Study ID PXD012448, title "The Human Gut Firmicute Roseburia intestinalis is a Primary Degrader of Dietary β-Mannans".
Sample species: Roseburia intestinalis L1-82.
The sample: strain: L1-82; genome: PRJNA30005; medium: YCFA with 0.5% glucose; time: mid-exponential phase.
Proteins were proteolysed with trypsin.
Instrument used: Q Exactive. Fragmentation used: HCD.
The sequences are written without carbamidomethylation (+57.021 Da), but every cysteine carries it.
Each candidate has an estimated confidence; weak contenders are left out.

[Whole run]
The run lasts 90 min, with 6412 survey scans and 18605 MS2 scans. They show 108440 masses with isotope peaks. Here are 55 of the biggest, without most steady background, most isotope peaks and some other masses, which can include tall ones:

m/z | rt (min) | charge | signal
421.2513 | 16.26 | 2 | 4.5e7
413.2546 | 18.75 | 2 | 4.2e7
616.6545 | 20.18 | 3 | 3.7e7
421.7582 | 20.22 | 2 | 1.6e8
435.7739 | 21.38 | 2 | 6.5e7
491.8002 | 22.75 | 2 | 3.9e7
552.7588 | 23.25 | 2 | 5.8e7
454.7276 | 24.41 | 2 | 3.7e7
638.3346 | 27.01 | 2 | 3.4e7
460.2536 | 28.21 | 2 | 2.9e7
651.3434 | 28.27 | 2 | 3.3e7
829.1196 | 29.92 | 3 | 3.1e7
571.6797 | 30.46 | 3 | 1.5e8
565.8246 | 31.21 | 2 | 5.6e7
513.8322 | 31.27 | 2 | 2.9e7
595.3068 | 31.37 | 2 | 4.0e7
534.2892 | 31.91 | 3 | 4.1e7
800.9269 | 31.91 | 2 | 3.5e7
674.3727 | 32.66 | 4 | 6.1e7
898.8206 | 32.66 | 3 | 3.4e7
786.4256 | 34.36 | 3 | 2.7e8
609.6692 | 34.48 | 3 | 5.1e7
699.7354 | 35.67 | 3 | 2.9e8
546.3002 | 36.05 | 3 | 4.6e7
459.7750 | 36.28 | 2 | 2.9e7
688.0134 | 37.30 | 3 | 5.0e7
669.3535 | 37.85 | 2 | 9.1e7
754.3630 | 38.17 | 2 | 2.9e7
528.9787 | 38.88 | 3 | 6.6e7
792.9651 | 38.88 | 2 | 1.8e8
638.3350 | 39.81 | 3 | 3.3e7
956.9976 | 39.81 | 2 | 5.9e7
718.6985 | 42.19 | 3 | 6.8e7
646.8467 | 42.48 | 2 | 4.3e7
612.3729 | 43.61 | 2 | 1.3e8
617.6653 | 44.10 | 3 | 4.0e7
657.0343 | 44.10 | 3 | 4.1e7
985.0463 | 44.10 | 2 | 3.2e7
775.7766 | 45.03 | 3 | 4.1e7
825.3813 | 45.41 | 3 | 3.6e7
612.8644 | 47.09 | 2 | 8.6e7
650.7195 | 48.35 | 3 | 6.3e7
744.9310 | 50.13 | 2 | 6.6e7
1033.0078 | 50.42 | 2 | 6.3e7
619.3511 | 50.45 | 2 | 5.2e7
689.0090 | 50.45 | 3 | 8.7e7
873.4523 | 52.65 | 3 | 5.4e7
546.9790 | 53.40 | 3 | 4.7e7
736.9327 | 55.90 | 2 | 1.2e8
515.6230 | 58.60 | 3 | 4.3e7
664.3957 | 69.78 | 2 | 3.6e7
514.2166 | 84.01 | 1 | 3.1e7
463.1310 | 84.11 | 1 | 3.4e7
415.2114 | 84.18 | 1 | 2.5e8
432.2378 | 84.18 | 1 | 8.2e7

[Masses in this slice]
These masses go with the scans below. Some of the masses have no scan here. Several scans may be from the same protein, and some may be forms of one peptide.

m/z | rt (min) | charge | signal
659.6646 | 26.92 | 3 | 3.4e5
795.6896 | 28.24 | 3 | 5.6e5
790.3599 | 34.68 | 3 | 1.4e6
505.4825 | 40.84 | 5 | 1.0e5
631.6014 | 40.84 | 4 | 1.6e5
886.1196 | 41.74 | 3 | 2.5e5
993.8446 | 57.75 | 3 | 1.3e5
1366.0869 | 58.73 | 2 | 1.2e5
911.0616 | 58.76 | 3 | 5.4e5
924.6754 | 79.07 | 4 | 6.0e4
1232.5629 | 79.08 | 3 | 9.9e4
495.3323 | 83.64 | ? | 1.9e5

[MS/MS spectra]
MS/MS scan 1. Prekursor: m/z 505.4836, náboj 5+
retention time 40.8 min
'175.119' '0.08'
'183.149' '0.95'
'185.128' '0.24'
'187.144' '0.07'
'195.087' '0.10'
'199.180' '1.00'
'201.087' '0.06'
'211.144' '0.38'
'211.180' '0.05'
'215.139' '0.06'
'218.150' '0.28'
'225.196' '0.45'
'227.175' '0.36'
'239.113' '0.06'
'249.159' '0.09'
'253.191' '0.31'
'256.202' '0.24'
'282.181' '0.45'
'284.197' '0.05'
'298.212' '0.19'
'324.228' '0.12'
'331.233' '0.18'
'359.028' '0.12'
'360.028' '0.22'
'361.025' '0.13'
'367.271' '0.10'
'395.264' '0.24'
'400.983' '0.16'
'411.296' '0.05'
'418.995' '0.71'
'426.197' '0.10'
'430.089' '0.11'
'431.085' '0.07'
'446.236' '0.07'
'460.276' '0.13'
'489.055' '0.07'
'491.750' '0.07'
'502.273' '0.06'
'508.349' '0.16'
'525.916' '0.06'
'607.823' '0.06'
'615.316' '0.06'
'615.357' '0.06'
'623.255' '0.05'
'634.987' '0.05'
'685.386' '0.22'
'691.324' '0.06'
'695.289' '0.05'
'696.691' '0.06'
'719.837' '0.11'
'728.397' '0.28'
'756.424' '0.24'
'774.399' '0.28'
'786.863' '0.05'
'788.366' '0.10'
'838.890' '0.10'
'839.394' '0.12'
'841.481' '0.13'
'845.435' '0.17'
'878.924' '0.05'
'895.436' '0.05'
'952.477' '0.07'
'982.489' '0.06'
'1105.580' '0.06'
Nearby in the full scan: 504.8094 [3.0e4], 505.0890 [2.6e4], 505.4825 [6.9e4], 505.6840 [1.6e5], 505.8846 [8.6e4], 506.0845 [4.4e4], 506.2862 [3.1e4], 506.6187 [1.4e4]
Potential peptides:
* LIPIAILLTHGHFDHAGGAEELAK, 99%
Source protein: Hydroxyacylglutathione hydrolase GloC (gloC, C7G701)
Matched peaks:
| m/z | ion |
|---|---|
| 218.15 | y2 |
| 331.23 | y3 |
| 460.28 | y4 |
| 774.40 | y8 |
| 845.44 | y9 |
| 982.49 | y10 |
| 491.75 | y10^2 |
| 691.32 | y13^2 |
| 719.84 | y14^2 |
| 788.37 | y15^2 |
| 525.92 | y15^3 |
| 838.89 | y16^2 |
| 895.44 | y17^2 |
| 634.99 | y18^3 |
| 227.18 | b2 |
| 324.23 | b3 |
| 508.35 | b5 |
| 199.18 | a2 |
| 282.18 | int PIA |
| 298.21 | int IAI |
| 395.26 | int IPIA |
| 411.30 | int IAIL |
| 839.39 | y16^2 isotope |

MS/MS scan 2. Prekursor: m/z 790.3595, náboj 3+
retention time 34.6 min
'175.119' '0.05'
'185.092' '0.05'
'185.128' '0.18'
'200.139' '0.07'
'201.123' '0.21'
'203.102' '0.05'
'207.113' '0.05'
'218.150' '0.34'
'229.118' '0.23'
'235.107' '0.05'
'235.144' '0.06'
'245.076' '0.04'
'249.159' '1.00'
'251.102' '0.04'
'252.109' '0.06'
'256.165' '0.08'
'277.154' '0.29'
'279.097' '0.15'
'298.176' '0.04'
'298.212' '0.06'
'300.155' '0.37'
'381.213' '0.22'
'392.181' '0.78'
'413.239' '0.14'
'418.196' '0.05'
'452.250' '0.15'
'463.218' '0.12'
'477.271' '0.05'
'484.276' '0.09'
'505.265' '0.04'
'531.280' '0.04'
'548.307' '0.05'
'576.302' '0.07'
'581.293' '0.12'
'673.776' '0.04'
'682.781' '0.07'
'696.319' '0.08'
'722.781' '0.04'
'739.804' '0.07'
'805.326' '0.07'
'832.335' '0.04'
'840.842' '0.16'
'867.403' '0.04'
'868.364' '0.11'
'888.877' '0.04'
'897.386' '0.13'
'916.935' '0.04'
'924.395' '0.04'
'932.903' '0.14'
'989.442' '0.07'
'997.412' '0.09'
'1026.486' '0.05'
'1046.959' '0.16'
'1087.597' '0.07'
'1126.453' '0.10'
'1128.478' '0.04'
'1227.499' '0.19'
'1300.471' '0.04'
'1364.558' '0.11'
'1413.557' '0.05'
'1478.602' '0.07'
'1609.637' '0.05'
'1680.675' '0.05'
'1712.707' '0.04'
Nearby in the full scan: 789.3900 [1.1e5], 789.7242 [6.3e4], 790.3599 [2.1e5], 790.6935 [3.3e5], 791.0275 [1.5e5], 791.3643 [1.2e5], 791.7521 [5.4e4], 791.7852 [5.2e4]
Potential peptides:
* LYDLALAMNHTEEGDDEAYAK, 99%
Source protein: ABC transporter, substrate-binding protein, family 5 (RIL182_03276, C7G7D7)
Matched peaks:
| m/z | ion |
|---|---|
| 218.15 | y2 |
| 381.21 | y3 |
| 452.25 | y4 |
| 581.29 | y5 |
| 696.32 | y6 |
| 868.36 | y8 |
| 997.41 | y9 |
| 1126.45 | y10 |
| 1227.50 | y11 |
| 1364.56 | y12 |
| 682.78 | y12^2 |
| 1478.60 | y13 |
| 739.80 | y13^2 |
| 1609.64 | y14 |
| 805.33 | y14^2 |
| 1680.68 | y15 |
| 840.84 | y15^2 |
| 897.39 | y16^2 |
| 932.90 | y17^2 |
| 989.44 | y18^2 |
| 1046.96 | y19^2 |
| 277.15 | b2 |
| 392.18 | b3 |
| 505.27 | b4 |
| 576.30 | b5 |
| 200.14 | y2-H2O |
| 201.12 | y2-NH3 |
| 673.78 | y12-H2O^2 |
| 832.34 | y15-NH3^2 |
| 888.88 | y16-NH3^2 |
| 924.40 | y17-NH3^2 |
| 249.16 | a2 |
| 477.27 | a4 |
| 548.31 | a5 |
| 185.13 | int LA |
| 207.11 | int AY-CO |
| 229.12 | int DL |
| 235.11 | int AY |
| 245.08 | int DE |
| 251.10 | int YD-CO |
| 252.11 | int NH |
| 256.17 | int ALA |
| 279.10 | int YD |
| 298.21 | int LAL |
| 300.16 | int DLA |
| 413.24 | int DLAL |
| 463.22 | int YDLA |

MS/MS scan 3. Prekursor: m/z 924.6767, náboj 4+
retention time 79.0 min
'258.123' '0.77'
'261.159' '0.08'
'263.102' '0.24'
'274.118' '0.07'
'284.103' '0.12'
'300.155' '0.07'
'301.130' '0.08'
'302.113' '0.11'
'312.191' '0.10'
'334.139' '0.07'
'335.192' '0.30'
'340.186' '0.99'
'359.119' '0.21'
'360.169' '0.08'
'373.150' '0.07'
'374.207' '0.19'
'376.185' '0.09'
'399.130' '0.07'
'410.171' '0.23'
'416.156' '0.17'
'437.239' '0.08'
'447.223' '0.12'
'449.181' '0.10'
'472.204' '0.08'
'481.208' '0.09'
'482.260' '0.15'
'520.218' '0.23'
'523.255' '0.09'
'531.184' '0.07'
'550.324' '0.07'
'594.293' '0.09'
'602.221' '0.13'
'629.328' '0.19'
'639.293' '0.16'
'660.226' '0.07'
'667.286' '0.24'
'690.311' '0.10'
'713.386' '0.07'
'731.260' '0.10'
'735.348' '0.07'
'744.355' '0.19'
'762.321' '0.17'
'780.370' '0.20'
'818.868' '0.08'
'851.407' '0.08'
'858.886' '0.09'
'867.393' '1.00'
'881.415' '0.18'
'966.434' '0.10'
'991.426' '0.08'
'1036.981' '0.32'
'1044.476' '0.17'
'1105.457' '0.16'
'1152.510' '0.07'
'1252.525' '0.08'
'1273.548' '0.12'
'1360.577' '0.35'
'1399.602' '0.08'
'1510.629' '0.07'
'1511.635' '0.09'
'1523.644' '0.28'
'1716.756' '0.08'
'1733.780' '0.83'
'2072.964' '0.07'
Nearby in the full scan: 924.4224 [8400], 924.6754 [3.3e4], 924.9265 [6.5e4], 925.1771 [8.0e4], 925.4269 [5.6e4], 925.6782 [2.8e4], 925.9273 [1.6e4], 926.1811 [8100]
Potential peptides:
* AWFDFIADWNDELPEIPLYSNDYHDFFTSK, 99%
Source protein: ABC transporter, substrate-binding protein, family 5 (RIL182_03276, C7G7D7)
Matched peaks:
| m/z | ion |
|---|---|
| 335.19 | y3 |
| 482.26 | y4 |
| 629.33 | y5 |
| 744.36 | y6 |
| 881.42 | y7 |
| 1044.48 | y8 |
| 1273.55 | y10 |
| 1360.58 | y11 |
| 1523.64 | y12 |
| 762.32 | y12^2 |
| 818.87 | y13^2 |
| 1733.78 | y14 |
| 867.39 | y14^2 |
| 2072.96 | y17 |
| 1036.98 | y17^2 |
| 258.12 | b2 |
| 520.22 | b4 |
| 667.29 | b5 |
| 780.37 | b6 |
| 851.41 | b7 |
| 966.43 | b8 |
| 1152.51 | b9 |
| 1510.63 | b12 |
| 1716.76 | y14-NH3 |
| 858.89 | y14-NH3^2 |
| 639.29 | a5 |
| 261.16 | int FI |
| 263.10 | int FD |
| 274.12 | int DW-CO |
| 300.16 | int IAD |
| 301.13 | int WN |
| 302.11 | int DW |
| 340.19 | int ELP |
| 359.12 | int NDE |
| 373.15 | int ADW |
| 374.21 | int PLY |
| 376.19 | int DFI |
| 410.17 | int FDF |
| 416.16 | int DWN |
| 437.24 | int PEIP |
| 447.22 | int DFIA |
| 449.18 | int WFD |
| 472.20 | int NDEL |
| 523.26 | int FDFI |
| 531.18 | int DWND |
| 550.32 | int PEIPL |
| 690.31 | int PLYSND |
| 713.39 | int PEIPLY |
| 1511.64 | b12 isotope |

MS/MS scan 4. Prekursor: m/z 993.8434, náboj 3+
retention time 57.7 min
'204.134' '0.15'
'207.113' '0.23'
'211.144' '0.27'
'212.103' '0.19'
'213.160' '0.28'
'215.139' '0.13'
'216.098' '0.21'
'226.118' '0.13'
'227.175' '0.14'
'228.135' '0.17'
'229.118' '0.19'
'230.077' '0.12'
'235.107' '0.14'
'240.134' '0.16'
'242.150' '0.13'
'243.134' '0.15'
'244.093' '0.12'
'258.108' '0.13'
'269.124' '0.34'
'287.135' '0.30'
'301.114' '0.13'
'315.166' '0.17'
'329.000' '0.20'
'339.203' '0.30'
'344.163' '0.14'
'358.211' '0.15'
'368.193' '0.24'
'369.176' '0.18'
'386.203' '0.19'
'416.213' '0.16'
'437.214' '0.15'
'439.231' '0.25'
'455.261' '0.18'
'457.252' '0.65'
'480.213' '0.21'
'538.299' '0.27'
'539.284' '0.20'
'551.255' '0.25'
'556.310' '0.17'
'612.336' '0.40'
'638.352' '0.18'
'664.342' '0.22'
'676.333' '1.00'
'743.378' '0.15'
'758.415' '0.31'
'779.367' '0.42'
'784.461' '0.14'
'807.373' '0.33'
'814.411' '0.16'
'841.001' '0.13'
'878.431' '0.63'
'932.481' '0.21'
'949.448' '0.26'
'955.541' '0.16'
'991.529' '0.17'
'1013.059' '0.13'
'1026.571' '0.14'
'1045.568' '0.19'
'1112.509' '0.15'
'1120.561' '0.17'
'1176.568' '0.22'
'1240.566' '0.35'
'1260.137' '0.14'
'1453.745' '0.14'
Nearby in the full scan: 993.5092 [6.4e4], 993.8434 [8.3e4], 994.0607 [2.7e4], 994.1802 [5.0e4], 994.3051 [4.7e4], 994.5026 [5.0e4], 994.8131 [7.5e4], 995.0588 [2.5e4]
Potential peptides:
* ANTVAVVSDGSAVLGLGNIGAYAAMPVM[Oxidation]EGK selected as M+1, 85%
* another sequence or form, 15%
Source protein: Malic enzyme, NAD binding domain protein (ROSINTL182_06812, C7GA82)
Matched peaks:
| m/z | ion |
|---|---|
| 204.13 | y2 |
| 480.21 | y4 |
| 676.33 | y6 |
| 807.37 | y7 |
| 949.45 | y9 |
| 1112.51 | y10 |
| 1240.57 | y12 |
| 287.14 | b3 |
| 386.20 | b4 |
| 556.31 | b6 |
| 315.17 | y3-H2O |
| 416.21 | y4-CH4SO |
| 612.34 | y6-CH4SO |
| 743.38 | y7-CH4SO |
| 814.41 | y8-CH4SO |
| 1176.57 | y12-CH4SO |
| 269.12 | b3-H2O |
| 368.19 | b4-H2O |
| 369.18 | b4-NH3 |
| 439.23 | b5-H2O |
| 538.30 | b6-H2O |
| 539.28 | b6-NH3 |
| 638.35 | b7-NH3 |
| 358.21 | a4 |
| 216.10 | int GSA |
| 228.14 | int GLG |
| 242.15 | int IGA |
| 344.16 | int PVM[Oxidation] |

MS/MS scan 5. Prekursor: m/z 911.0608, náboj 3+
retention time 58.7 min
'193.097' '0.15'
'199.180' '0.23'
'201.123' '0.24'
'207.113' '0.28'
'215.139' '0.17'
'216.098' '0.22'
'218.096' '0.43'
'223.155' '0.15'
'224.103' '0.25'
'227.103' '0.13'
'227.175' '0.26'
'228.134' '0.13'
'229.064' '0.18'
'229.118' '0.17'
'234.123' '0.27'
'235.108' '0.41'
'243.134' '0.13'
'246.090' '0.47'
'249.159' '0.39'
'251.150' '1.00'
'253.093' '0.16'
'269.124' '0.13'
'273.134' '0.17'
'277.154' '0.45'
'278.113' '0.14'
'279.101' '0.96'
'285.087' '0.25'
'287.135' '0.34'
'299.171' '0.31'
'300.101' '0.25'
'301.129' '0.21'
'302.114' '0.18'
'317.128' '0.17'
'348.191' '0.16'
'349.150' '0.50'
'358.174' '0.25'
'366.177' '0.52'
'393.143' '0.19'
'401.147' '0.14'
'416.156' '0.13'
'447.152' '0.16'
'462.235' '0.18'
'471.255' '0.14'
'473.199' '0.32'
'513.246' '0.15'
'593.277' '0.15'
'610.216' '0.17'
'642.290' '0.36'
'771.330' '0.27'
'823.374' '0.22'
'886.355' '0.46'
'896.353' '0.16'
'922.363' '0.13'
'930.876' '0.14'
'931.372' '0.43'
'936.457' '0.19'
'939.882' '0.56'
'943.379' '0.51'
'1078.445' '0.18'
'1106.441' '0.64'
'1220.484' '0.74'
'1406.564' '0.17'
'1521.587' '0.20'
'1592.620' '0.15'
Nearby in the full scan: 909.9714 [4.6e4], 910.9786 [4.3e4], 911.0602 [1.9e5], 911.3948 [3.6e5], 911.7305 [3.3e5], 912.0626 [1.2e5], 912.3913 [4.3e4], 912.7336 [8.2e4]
Potential peptides:
* LHDFEEDGYNWDATNAILYANME, 99%
Source protein: ABC transporter, substrate-binding protein, family 5 (RIL182_03276, C7G7D7)
Matched peaks:
| m/z | ion |
|---|---|
| 279.10 | y2 |
| 393.14 | y3 |
| 251.15 | b2 |
| 366.18 | b3 |
| 513.25 | b4 |
| 642.29 | b5 |
| 771.33 | b6 |
| 886.36 | b7 |
| 943.38 | b8 |
| 1106.44 | b9 |
| 1220.48 | b10 |
| 1406.56 | b11 |
| 1521.59 | b12 |
| 1592.62 | b13 |
| 939.88 | b16^2 |
| 447.15 | y4-NH3 |
| 610.22 | y5-NH3 |
| 930.88 | b16-H2O^2 |
| 931.37 | b16-NH3^2 |
| 223.16 | a2 |
| 1078.45 | a9 |
| 199.18 | int IL-CO |
| 207.11 | int YA-CO |
| 216.10 | int TN |
| 218.10 | int NM-CO |
| 227.18 | int IL |
| 235.11 | int YA |
| 246.09 | int NM |
| 249.16 | int LY-CO |
| 253.09 | int HD |
| 269.12 | int ATN-H2O |
| 273.13 | int NW-CO |
| 277.15 | int LY |
| 278.11 | int YN |
| 287.14 | int ATN |
| 299.17 | int NAI |
| 301.13 | int NW |
| 302.11 | int WD |
| 317.13 | int ANM |
| 348.19 | int LYA |
| 349.15 | int YAN |
| 358.17 | int ATNA |
| 416.16 | int NWD |
| 462.24 | int LYAN |

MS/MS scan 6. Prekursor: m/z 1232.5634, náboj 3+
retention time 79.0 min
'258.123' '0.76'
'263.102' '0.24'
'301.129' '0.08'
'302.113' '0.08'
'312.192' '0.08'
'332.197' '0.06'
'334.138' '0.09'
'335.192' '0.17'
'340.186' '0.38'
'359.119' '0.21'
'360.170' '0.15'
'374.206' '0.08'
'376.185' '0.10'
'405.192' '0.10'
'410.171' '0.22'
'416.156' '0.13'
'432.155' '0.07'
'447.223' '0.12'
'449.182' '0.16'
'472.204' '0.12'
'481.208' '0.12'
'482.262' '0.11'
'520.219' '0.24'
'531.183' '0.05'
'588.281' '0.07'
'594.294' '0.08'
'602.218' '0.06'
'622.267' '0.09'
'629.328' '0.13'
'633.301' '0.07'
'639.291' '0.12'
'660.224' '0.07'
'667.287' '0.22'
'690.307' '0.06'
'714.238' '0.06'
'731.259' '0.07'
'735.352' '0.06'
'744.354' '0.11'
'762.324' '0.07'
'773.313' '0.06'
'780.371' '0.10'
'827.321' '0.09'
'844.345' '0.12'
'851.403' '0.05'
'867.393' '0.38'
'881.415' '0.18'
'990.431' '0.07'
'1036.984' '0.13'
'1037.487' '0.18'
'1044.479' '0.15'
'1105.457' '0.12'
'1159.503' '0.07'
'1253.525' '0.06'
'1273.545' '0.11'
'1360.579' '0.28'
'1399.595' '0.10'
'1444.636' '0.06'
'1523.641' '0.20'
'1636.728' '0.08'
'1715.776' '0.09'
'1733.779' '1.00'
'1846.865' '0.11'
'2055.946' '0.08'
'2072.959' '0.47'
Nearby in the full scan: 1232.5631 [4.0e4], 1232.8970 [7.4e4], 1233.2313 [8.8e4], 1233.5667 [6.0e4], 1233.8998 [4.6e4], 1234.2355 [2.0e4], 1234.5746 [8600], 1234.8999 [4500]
The same neutral mass as scan 3, at another charge and at about the same time. The peaks in common include scan 3's y10, y11, y12, y12^2, y14, y14^2, y17 and y17^2.
Potential peptides:
* AWFDFIADWNDELPEIPLYSNDYHDFFTSK, 99%
Source protein: ABC transporter, substrate-binding protein, family 5 (RIL182_03276, C7G7D7)
Matched peaks:
| m/z | ion |
|---|---|
| 335.19 | y3 |
| 482.26 | y4 |
| 629.33 | y5 |
| 744.35 | y6 |
| 881.42 | y7 |
| 1044.48 | y8 |
| 1159.50 | y9 |
| 1273.55 | y10 |
| 1360.58 | y11 |
| 1523.64 | y12 |
| 762.32 | y12^2 |
| 1636.73 | y13 |
| 1733.78 | y14 |
| 867.39 | y14^2 |
| 1846.87 | y15 |
| 2072.96 | y17 |
| 1036.98 | y17^2 |
| 258.12 | b2 |
| 405.19 | b3 |
| 520.22 | b4 |
| 667.29 | b5 |
| 780.37 | b6 |
| 851.40 | b7 |
| 1715.78 | y14-H2O |
| 2055.95 | y17-NH3 |
| 639.29 | a5 |
| 263.10 | int FD |
| 301.13 | int WN |
| 302.11 | int DW |
| 332.20 | int FIA |
| 340.19 | int ELP |
| 359.12 | int NDE |
| 374.21 | int PLY |
| 376.19 | int DFI |
| 410.17 | int FDF |
| 416.16 | int DWN |
| 447.22 | int DFIA |
| 449.18 | int WFD |
| 472.20 | int NDEL |
| 531.18 | int DWND |
| 690.31 | int PLYSND |
| 1037.49 | y17^2 isotope |

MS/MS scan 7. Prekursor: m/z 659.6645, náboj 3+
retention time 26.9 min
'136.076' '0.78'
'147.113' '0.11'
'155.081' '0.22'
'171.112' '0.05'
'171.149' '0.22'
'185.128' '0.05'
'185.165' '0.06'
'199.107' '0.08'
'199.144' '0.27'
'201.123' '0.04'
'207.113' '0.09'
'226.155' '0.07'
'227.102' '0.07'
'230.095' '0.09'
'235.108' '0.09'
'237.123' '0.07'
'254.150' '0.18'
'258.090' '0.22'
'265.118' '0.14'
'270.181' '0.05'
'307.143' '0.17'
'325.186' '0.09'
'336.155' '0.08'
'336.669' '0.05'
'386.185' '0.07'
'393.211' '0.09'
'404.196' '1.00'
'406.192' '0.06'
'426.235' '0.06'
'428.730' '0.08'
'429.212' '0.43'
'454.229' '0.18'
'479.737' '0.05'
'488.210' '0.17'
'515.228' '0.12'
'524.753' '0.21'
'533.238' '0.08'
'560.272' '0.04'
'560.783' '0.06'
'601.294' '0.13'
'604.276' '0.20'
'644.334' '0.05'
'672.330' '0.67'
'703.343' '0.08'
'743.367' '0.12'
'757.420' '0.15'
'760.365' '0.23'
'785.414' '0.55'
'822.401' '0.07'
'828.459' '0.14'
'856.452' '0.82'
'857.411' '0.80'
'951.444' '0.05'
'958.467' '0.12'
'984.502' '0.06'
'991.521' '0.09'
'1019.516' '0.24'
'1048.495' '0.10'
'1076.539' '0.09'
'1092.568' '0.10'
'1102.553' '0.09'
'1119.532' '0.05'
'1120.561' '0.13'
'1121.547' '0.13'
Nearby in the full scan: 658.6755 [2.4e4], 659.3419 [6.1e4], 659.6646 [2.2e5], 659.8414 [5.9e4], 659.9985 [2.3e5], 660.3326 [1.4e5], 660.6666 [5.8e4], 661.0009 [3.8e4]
Potential peptides:
* SREDLAIAYTPGVAEPCK, 99%
Source protein: Malic enzyme, NAD binding domain protein (ROSINTL182_06812, C7GA82)
Matched peaks:
| m/z | ion |
|---|---|
| 147.11 | y1 |
| 307.14 | y2 |
| 404.20 | y3 |
| 533.24 | y4 |
| 604.28 | y5 |
| 703.34 | y6 |
| 760.37 | y7 |
| 857.41 | y8 |
| 429.21 | y8^2 |
| 958.47 | y9 |
| 479.74 | y9^2 |
| 488.21 | b4 |
| 601.29 | b5 |
| 672.33 | b6 |
| 336.67 | b6^2 |
| 785.41 | b7 |
| 393.21 | b7^2 |
| 856.45 | b8 |
| 428.73 | b8^2 |
| 1019.52 | b9 |
| 1120.56 | b10 |
| 560.78 | b10^2 |
| 386.19 | y3-H2O |
| 515.23 | y4-H2O |
| 1102.55 | b10-H2O |
| 644.33 | a6 |
| 757.42 | a7 |
| 828.46 | a8 |
| 991.52 | a9 |
| 1092.57 | a10 |
| 155.08 | int PG |
| 171.11 | int VA |
| 185.13 | int LA |
| 199.11 | int TP |
| 207.11 | int AY-CO |
| 227.10 | int EP |
| 230.10 | int PC-CO |
| 235.11 | int AY |
| 237.12 | int YT-CO |
| 254.15 | int PGV |
| 258.09 | int PC |
| 265.12 | int YT |
| 325.19 | int PGVA |
| 336.16 | int AYT |
| 454.23 | int PGVAE |
| 136.08 | immonium Y |
Likely co-fragmented peptide: VVAPEELM[Oxidation]NTAK/2 at m/z 659.34, with b2 199.14, b3 270.18, y7 822.40, y8 951.44, y9 1048.50, y10 1119.53

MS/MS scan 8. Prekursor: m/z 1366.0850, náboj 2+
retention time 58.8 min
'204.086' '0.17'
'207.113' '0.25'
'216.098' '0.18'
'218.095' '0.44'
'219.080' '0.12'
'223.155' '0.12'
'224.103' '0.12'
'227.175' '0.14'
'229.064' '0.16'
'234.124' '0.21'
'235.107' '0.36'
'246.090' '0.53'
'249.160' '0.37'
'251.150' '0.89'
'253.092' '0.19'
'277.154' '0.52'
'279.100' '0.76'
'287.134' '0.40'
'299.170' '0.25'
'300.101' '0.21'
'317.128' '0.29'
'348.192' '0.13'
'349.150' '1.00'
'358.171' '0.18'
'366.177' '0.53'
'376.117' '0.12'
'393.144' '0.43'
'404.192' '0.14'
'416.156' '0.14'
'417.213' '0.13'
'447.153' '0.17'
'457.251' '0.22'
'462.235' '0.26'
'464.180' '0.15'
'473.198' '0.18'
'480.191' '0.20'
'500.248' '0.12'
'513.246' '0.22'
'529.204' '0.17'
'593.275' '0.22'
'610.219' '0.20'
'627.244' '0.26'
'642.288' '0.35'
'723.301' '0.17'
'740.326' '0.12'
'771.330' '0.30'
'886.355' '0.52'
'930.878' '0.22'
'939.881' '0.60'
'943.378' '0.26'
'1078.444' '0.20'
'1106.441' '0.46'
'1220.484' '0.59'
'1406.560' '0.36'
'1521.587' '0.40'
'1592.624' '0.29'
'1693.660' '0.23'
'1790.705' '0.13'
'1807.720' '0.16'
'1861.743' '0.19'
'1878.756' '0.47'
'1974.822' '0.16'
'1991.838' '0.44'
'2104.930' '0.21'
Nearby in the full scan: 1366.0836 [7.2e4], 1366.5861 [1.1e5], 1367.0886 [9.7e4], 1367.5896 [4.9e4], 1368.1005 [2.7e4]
The same neutral mass as scan 5, at another charge and at about the same time. Recurring here: that scan's b9, b10, b11, b12, b13, b16^2, y2 and y3.
Potential peptides:
* LHDFEEDGYNWDATNAILYANME, 99%
Source protein: ABC transporter, substrate-binding protein, family 5 (RIL182_03276, C7G7D7)
Matched peaks:
| m/z | ion |
|---|---|
| 279.10 | y2 |
| 393.14 | y3 |
| 464.18 | y4 |
| 627.24 | y5 |
| 740.33 | y6 |
| 251.15 | b2 |
| 366.18 | b3 |
| 513.25 | b4 |
| 642.29 | b5 |
| 771.33 | b6 |
| 886.36 | b7 |
| 943.38 | b8 |
| 1106.44 | b9 |
| 1220.48 | b10 |
| 1406.56 | b11 |
| 1521.59 | b12 |
| 1592.62 | b13 |
| 1693.66 | b14 |
| 1807.72 | b15 |
| 1878.76 | b16 |
| 939.88 | b16^2 |
| 1991.84 | b17 |
| 2104.93 | b18 |
| 376.12 | y3-NH3 |
| 447.15 | y4-NH3 |
| 610.22 | y5-NH3 |
| 723.30 | y6-NH3 |
| 1790.71 | b15-NH3 |
| 1861.74 | b16-NH3 |
| 930.88 | b16-H2O^2 |
| 1974.82 | b17-NH3 |
| 223.16 | a2 |
| 1078.44 | a9 |
| 207.11 | int YA-CO |
| 216.10 | int TN |
| 218.10 | int NM-CO |
| 227.18 | int IL |
| 235.11 | int YA |
| 246.09 | int NM |
| 249.16 | int LY-CO |
| 253.09 | int HD |
| 277.15 | int LY |
| 287.13 | int ATN |
| 299.17 | int NAI |
| 317.13 | int ANM |
| 348.19 | int LYA |
| 349.15 | int YAN |
| 358.17 | int ATNA |
| 416.16 | int NWD |
| 462.24 | int LYAN |
| 480.19 | int YANM |
| 529.20 | int HDFE |

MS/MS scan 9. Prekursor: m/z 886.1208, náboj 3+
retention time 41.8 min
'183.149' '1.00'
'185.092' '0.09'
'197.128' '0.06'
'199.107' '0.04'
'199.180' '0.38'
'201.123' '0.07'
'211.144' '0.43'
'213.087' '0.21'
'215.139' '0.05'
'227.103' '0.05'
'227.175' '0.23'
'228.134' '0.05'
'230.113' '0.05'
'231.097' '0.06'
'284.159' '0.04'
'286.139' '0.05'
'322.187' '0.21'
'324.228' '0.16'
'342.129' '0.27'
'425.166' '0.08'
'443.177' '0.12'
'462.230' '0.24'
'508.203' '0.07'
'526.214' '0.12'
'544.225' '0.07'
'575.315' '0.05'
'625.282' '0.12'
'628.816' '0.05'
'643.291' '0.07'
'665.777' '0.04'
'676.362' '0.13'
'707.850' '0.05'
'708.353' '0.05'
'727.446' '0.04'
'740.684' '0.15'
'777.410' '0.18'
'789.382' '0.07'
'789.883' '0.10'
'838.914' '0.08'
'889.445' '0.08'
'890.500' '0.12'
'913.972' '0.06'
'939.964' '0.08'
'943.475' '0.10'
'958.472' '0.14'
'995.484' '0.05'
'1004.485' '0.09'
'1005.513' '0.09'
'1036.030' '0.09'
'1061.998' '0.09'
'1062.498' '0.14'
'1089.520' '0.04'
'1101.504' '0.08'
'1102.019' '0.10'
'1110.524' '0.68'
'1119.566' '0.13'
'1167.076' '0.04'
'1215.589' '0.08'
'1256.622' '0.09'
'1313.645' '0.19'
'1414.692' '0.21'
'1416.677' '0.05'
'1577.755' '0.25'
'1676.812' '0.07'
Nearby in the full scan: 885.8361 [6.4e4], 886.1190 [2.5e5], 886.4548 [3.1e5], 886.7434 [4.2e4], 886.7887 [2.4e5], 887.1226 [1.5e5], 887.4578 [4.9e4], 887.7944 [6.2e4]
Potential peptides:
* LLPLPDETTVYTGHNDITTIGTER, 99%
Source protein: Hydroxyacylglutathione hydrolase GloC (gloC, C7G701)
Matched peaks:
| m/z | ion |
|---|---|
| 462.23 | y4 |
| 575.32 | y5 |
| 676.36 | y6 |
| 777.41 | y7 |
| 890.50 | y8 |
| 1005.51 | y9 |
| 1119.57 | y10 |
| 1256.62 | y11 |
| 628.82 | y11^2 |
| 1313.65 | y12 |
| 1414.69 | y13 |
| 707.85 | y13^2 |
| 1577.76 | y14 |
| 789.38 | y14^2 |
| 1676.81 | y15 |
| 838.91 | y15^2 |
| 889.45 | y16^2 |
| 939.96 | y17^2 |
| 1004.49 | y18^2 |
| 1062.00 | y19^2 |
| 1110.52 | y20^2 |
| 1167.08 | y21^2 |
| 1215.59 | y22^2 |
| 227.18 | b2 |
| 324.23 | b3 |
| 995.48 | y18-H2O^2 |
| 1102.02 | y20-NH3^2 |
| 199.18 | a2 |
| 183.15 | int LP-CO |
| 185.09 | int PD-CO |
| 197.13 | int IT-H2O |
| 201.12 | int TV |
| 211.14 | int LP |
| 213.09 | int PD |
| 215.14 | int IT |
| 231.10 | int ET |
| 342.13 | int PDE |
| 443.18 | int PDET |
| 544.23 | int PDETT |
| 643.29 | int PDETTV |
| 708.35 | y13^2 isotope |
| 789.88 | y14^2 isotope |
| 1062.50 | y19^2 isotope |

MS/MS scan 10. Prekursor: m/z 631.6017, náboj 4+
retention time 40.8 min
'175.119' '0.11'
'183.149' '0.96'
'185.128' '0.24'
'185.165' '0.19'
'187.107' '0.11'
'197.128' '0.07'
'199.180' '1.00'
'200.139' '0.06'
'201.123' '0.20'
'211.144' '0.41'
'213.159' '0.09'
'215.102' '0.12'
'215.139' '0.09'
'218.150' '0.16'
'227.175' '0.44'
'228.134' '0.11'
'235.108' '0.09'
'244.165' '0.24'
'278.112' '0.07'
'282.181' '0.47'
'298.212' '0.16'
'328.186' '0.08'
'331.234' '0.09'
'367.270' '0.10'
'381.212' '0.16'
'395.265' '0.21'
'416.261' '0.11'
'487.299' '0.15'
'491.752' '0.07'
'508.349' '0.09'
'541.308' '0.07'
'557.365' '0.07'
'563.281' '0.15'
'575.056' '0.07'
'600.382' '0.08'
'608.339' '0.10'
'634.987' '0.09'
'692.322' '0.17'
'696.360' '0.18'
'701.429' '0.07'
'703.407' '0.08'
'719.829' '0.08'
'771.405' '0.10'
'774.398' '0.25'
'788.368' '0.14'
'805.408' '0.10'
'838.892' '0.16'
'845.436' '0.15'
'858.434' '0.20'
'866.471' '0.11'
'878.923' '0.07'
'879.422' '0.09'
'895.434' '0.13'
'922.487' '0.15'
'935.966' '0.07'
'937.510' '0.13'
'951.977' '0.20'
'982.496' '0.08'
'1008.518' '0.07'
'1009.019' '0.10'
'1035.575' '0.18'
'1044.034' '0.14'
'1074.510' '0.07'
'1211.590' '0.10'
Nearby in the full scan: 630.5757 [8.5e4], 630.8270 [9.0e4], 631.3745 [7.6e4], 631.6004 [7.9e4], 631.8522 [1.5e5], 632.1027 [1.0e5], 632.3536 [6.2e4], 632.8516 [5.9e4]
The same neutral mass as scan 1, at another charge and at about the same time. Shared peaks include scan 1's y8, y9, y10, y10^2, y15^2, y16^2, y17^2 and y18^3.
Potential peptides:
* LIPIAILLTHGHFDHAGGAEELAK, 99%
Source protein: Hydroxyacylglutathione hydrolase GloC (gloC, C7G701)
Matched peaks:
| m/z | ion |
|---|---|
| 218.15 | y2 |
| 331.23 | y3 |
| 774.40 | y8 |
| 845.44 | y9 |
| 982.50 | y10 |
| 491.75 | y10^2 |
| 788.37 | y15^2 |
| 838.89 | y16^2 |
| 895.43 | y17^2 |
| 951.98 | y18^2 |
| 634.99 | y18^3 |
| 1008.52 | y19^2 |
| 1044.03 | y20^2 |
| 696.36 | y20^3 |
| 575.06 | y22^4 |
| 227.18 | b2 |
| 508.35 | b5 |
| 200.14 | y2-H2O |
| 201.12 | y2-NH3 |
| 199.18 | a2 |
| 282.18 | int PIA |
| 298.21 | int IAI |
| 395.27 | int IPIA |
| 1009.02 | y19^2 isotope |

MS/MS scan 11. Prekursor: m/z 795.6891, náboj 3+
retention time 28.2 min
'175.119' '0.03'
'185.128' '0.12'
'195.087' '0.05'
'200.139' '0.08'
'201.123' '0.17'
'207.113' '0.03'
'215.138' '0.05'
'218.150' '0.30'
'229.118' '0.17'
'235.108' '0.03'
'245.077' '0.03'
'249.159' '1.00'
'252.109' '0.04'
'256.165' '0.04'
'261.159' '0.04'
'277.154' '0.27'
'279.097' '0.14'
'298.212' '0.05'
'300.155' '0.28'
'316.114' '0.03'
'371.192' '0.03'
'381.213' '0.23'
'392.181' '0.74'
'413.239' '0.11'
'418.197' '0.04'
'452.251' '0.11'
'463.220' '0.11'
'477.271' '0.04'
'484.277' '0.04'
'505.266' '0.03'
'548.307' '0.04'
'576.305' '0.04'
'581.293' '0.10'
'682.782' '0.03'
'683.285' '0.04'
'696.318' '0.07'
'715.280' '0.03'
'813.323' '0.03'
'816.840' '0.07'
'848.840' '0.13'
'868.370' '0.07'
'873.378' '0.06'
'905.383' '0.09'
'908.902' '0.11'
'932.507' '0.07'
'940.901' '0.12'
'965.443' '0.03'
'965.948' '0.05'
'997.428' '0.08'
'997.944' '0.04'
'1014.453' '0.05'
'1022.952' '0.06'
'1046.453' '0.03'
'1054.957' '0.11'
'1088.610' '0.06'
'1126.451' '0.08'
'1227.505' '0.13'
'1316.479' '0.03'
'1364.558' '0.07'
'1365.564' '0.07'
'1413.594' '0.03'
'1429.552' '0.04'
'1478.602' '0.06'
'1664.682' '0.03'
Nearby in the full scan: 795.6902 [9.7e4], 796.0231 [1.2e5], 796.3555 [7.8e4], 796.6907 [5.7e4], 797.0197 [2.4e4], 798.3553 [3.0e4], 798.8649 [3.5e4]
Compared with scan 2, this peptide measures about 15.99 Da heavier. Recurring here: that scan's y5, y6, y8, y10, y11, y12, y12^2 and y13. Moved by the same mass, divided by the ion's charge: scan 2's y14^2 to 813.32, y15^2 to 848.84, y16^2 to 905.38, y17^2 to 940.90, y19^2 to 1054.96.
Potential peptides:
* LYDLALAM[Oxidation]NHTEEGDDEAYAK, 99%
Source protein: ABC transporter, substrate-binding protein, family 5 (RIL182_03276, C7G7D7)
Matched peaks:
| m/z | ion |
|---|---|
| 218.15 | y2 |
| 381.21 | y3 |
| 452.25 | y4 |
| 581.29 | y5 |
| 696.32 | y6 |
| 868.37 | y8 |
| 1126.45 | y10 |
| 1227.51 | y11 |
| 1364.56 | y12 |
| 682.78 | y12^2 |
| 1478.60 | y13 |
| 813.32 | y14^2 |
| 848.84 | y15^2 |
| 905.38 | y16^2 |
| 940.90 | y17^2 |
| 1054.96 | y19^2 |
| 277.15 | b2 |
| 392.18 | b3 |
| 505.27 | b4 |
| 576.31 | b5 |
| 200.14 | y2-H2O |
| 201.12 | y2-NH3 |
| 816.84 | y15-CH4SO^2 |
| 873.38 | y16-CH4SO^2 |
| 908.90 | y17-CH4SO^2 |
| 1022.95 | y19-CH4SO^2 |
| 249.16 | a2 |
| 477.27 | a4 |
| 548.31 | a5 |
| 185.13 | int LA |
| 207.11 | int AY-CO |
| 229.12 | int DL |
| 235.11 | int AY |
| 245.08 | int DE |
| 252.11 | int NH |
| 256.17 | int ALA |
| 279.10 | int YD |
| 298.21 | int LAL |
| 300.16 | int DLA |
| 316.11 | int EEG |
| 413.24 | int DLAL |
| 463.22 | int YDLA |
| 683.29 | y12^2 isotope |
| 1365.56 | y12 isotope |

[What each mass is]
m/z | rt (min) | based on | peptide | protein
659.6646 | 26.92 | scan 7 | SREDLAIAYTPGVAEPCK | Malic enzyme, NAD binding domain protein (C7GA82)
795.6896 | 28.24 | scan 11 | LYDLALAM[Oxidation]NHTEEGDDEAYAK | ABC transporter, substrate-binding protein, family 5 (C7G7D7)
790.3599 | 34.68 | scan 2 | LYDLALAMNHTEEGDDEAYAK | ABC transporter, substrate-binding protein, family 5 (C7G7D7)
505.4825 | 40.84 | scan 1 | LIPIAILLTHGHFDHAGGAEELAK | gloC
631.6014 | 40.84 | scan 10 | LIPIAILLTHGHFDHAGGAEELAK | gloC
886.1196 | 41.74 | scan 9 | LLPLPDETTVYTGHNDITTIGTER | gloC
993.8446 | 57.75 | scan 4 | ANTVAVVSDGSAVLGLGNIGAYAAMPVM[Oxidation]EGK selected as M+1 | Malic enzyme, NAD binding domain protein (C7GA82)
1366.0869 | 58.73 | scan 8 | LHDFEEDGYNWDATNAILYANME | ABC transporter, substrate-binding protein, family 5 (C7G7D7)
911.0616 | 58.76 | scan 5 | LHDFEEDGYNWDATNAILYANME | ABC transporter, substrate-binding protein, family 5 (C7G7D7)
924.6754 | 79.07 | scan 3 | AWFDFIADWNDELPEIPLYSNDYHDFFTSK | ABC transporter, substrate-binding protein, family 5 (C7G7D7)
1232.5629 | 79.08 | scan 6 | AWFDFIADWNDELPEIPLYSNDYHDFFTSK | ABC transporter, substrate-binding protein, family 5 (C7G7D7)
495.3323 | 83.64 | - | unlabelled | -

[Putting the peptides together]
- Scans 1, 9 and 10: 2 peptides of Hydroxyacylglutathione hydrolase GloC (gloC, C7G701). These scans cover residues 50-73 and 180-203 of its 209 residues.
- Scans 2, 3, 5, 6, 8 and 11: 3 peptides of ABC transporter, substrate-binding protein, family 5 (RIL182_03276, C7G7D7). These scans cover residues 565-638 of its 638 residues.
- Scans 4 and 7: 2 peptides of Malic enzyme, NAD binding domain protein (ROSINTL182_06812, C7GA82). These scans cover residues 30-47 and 63-93 of its 385 residues.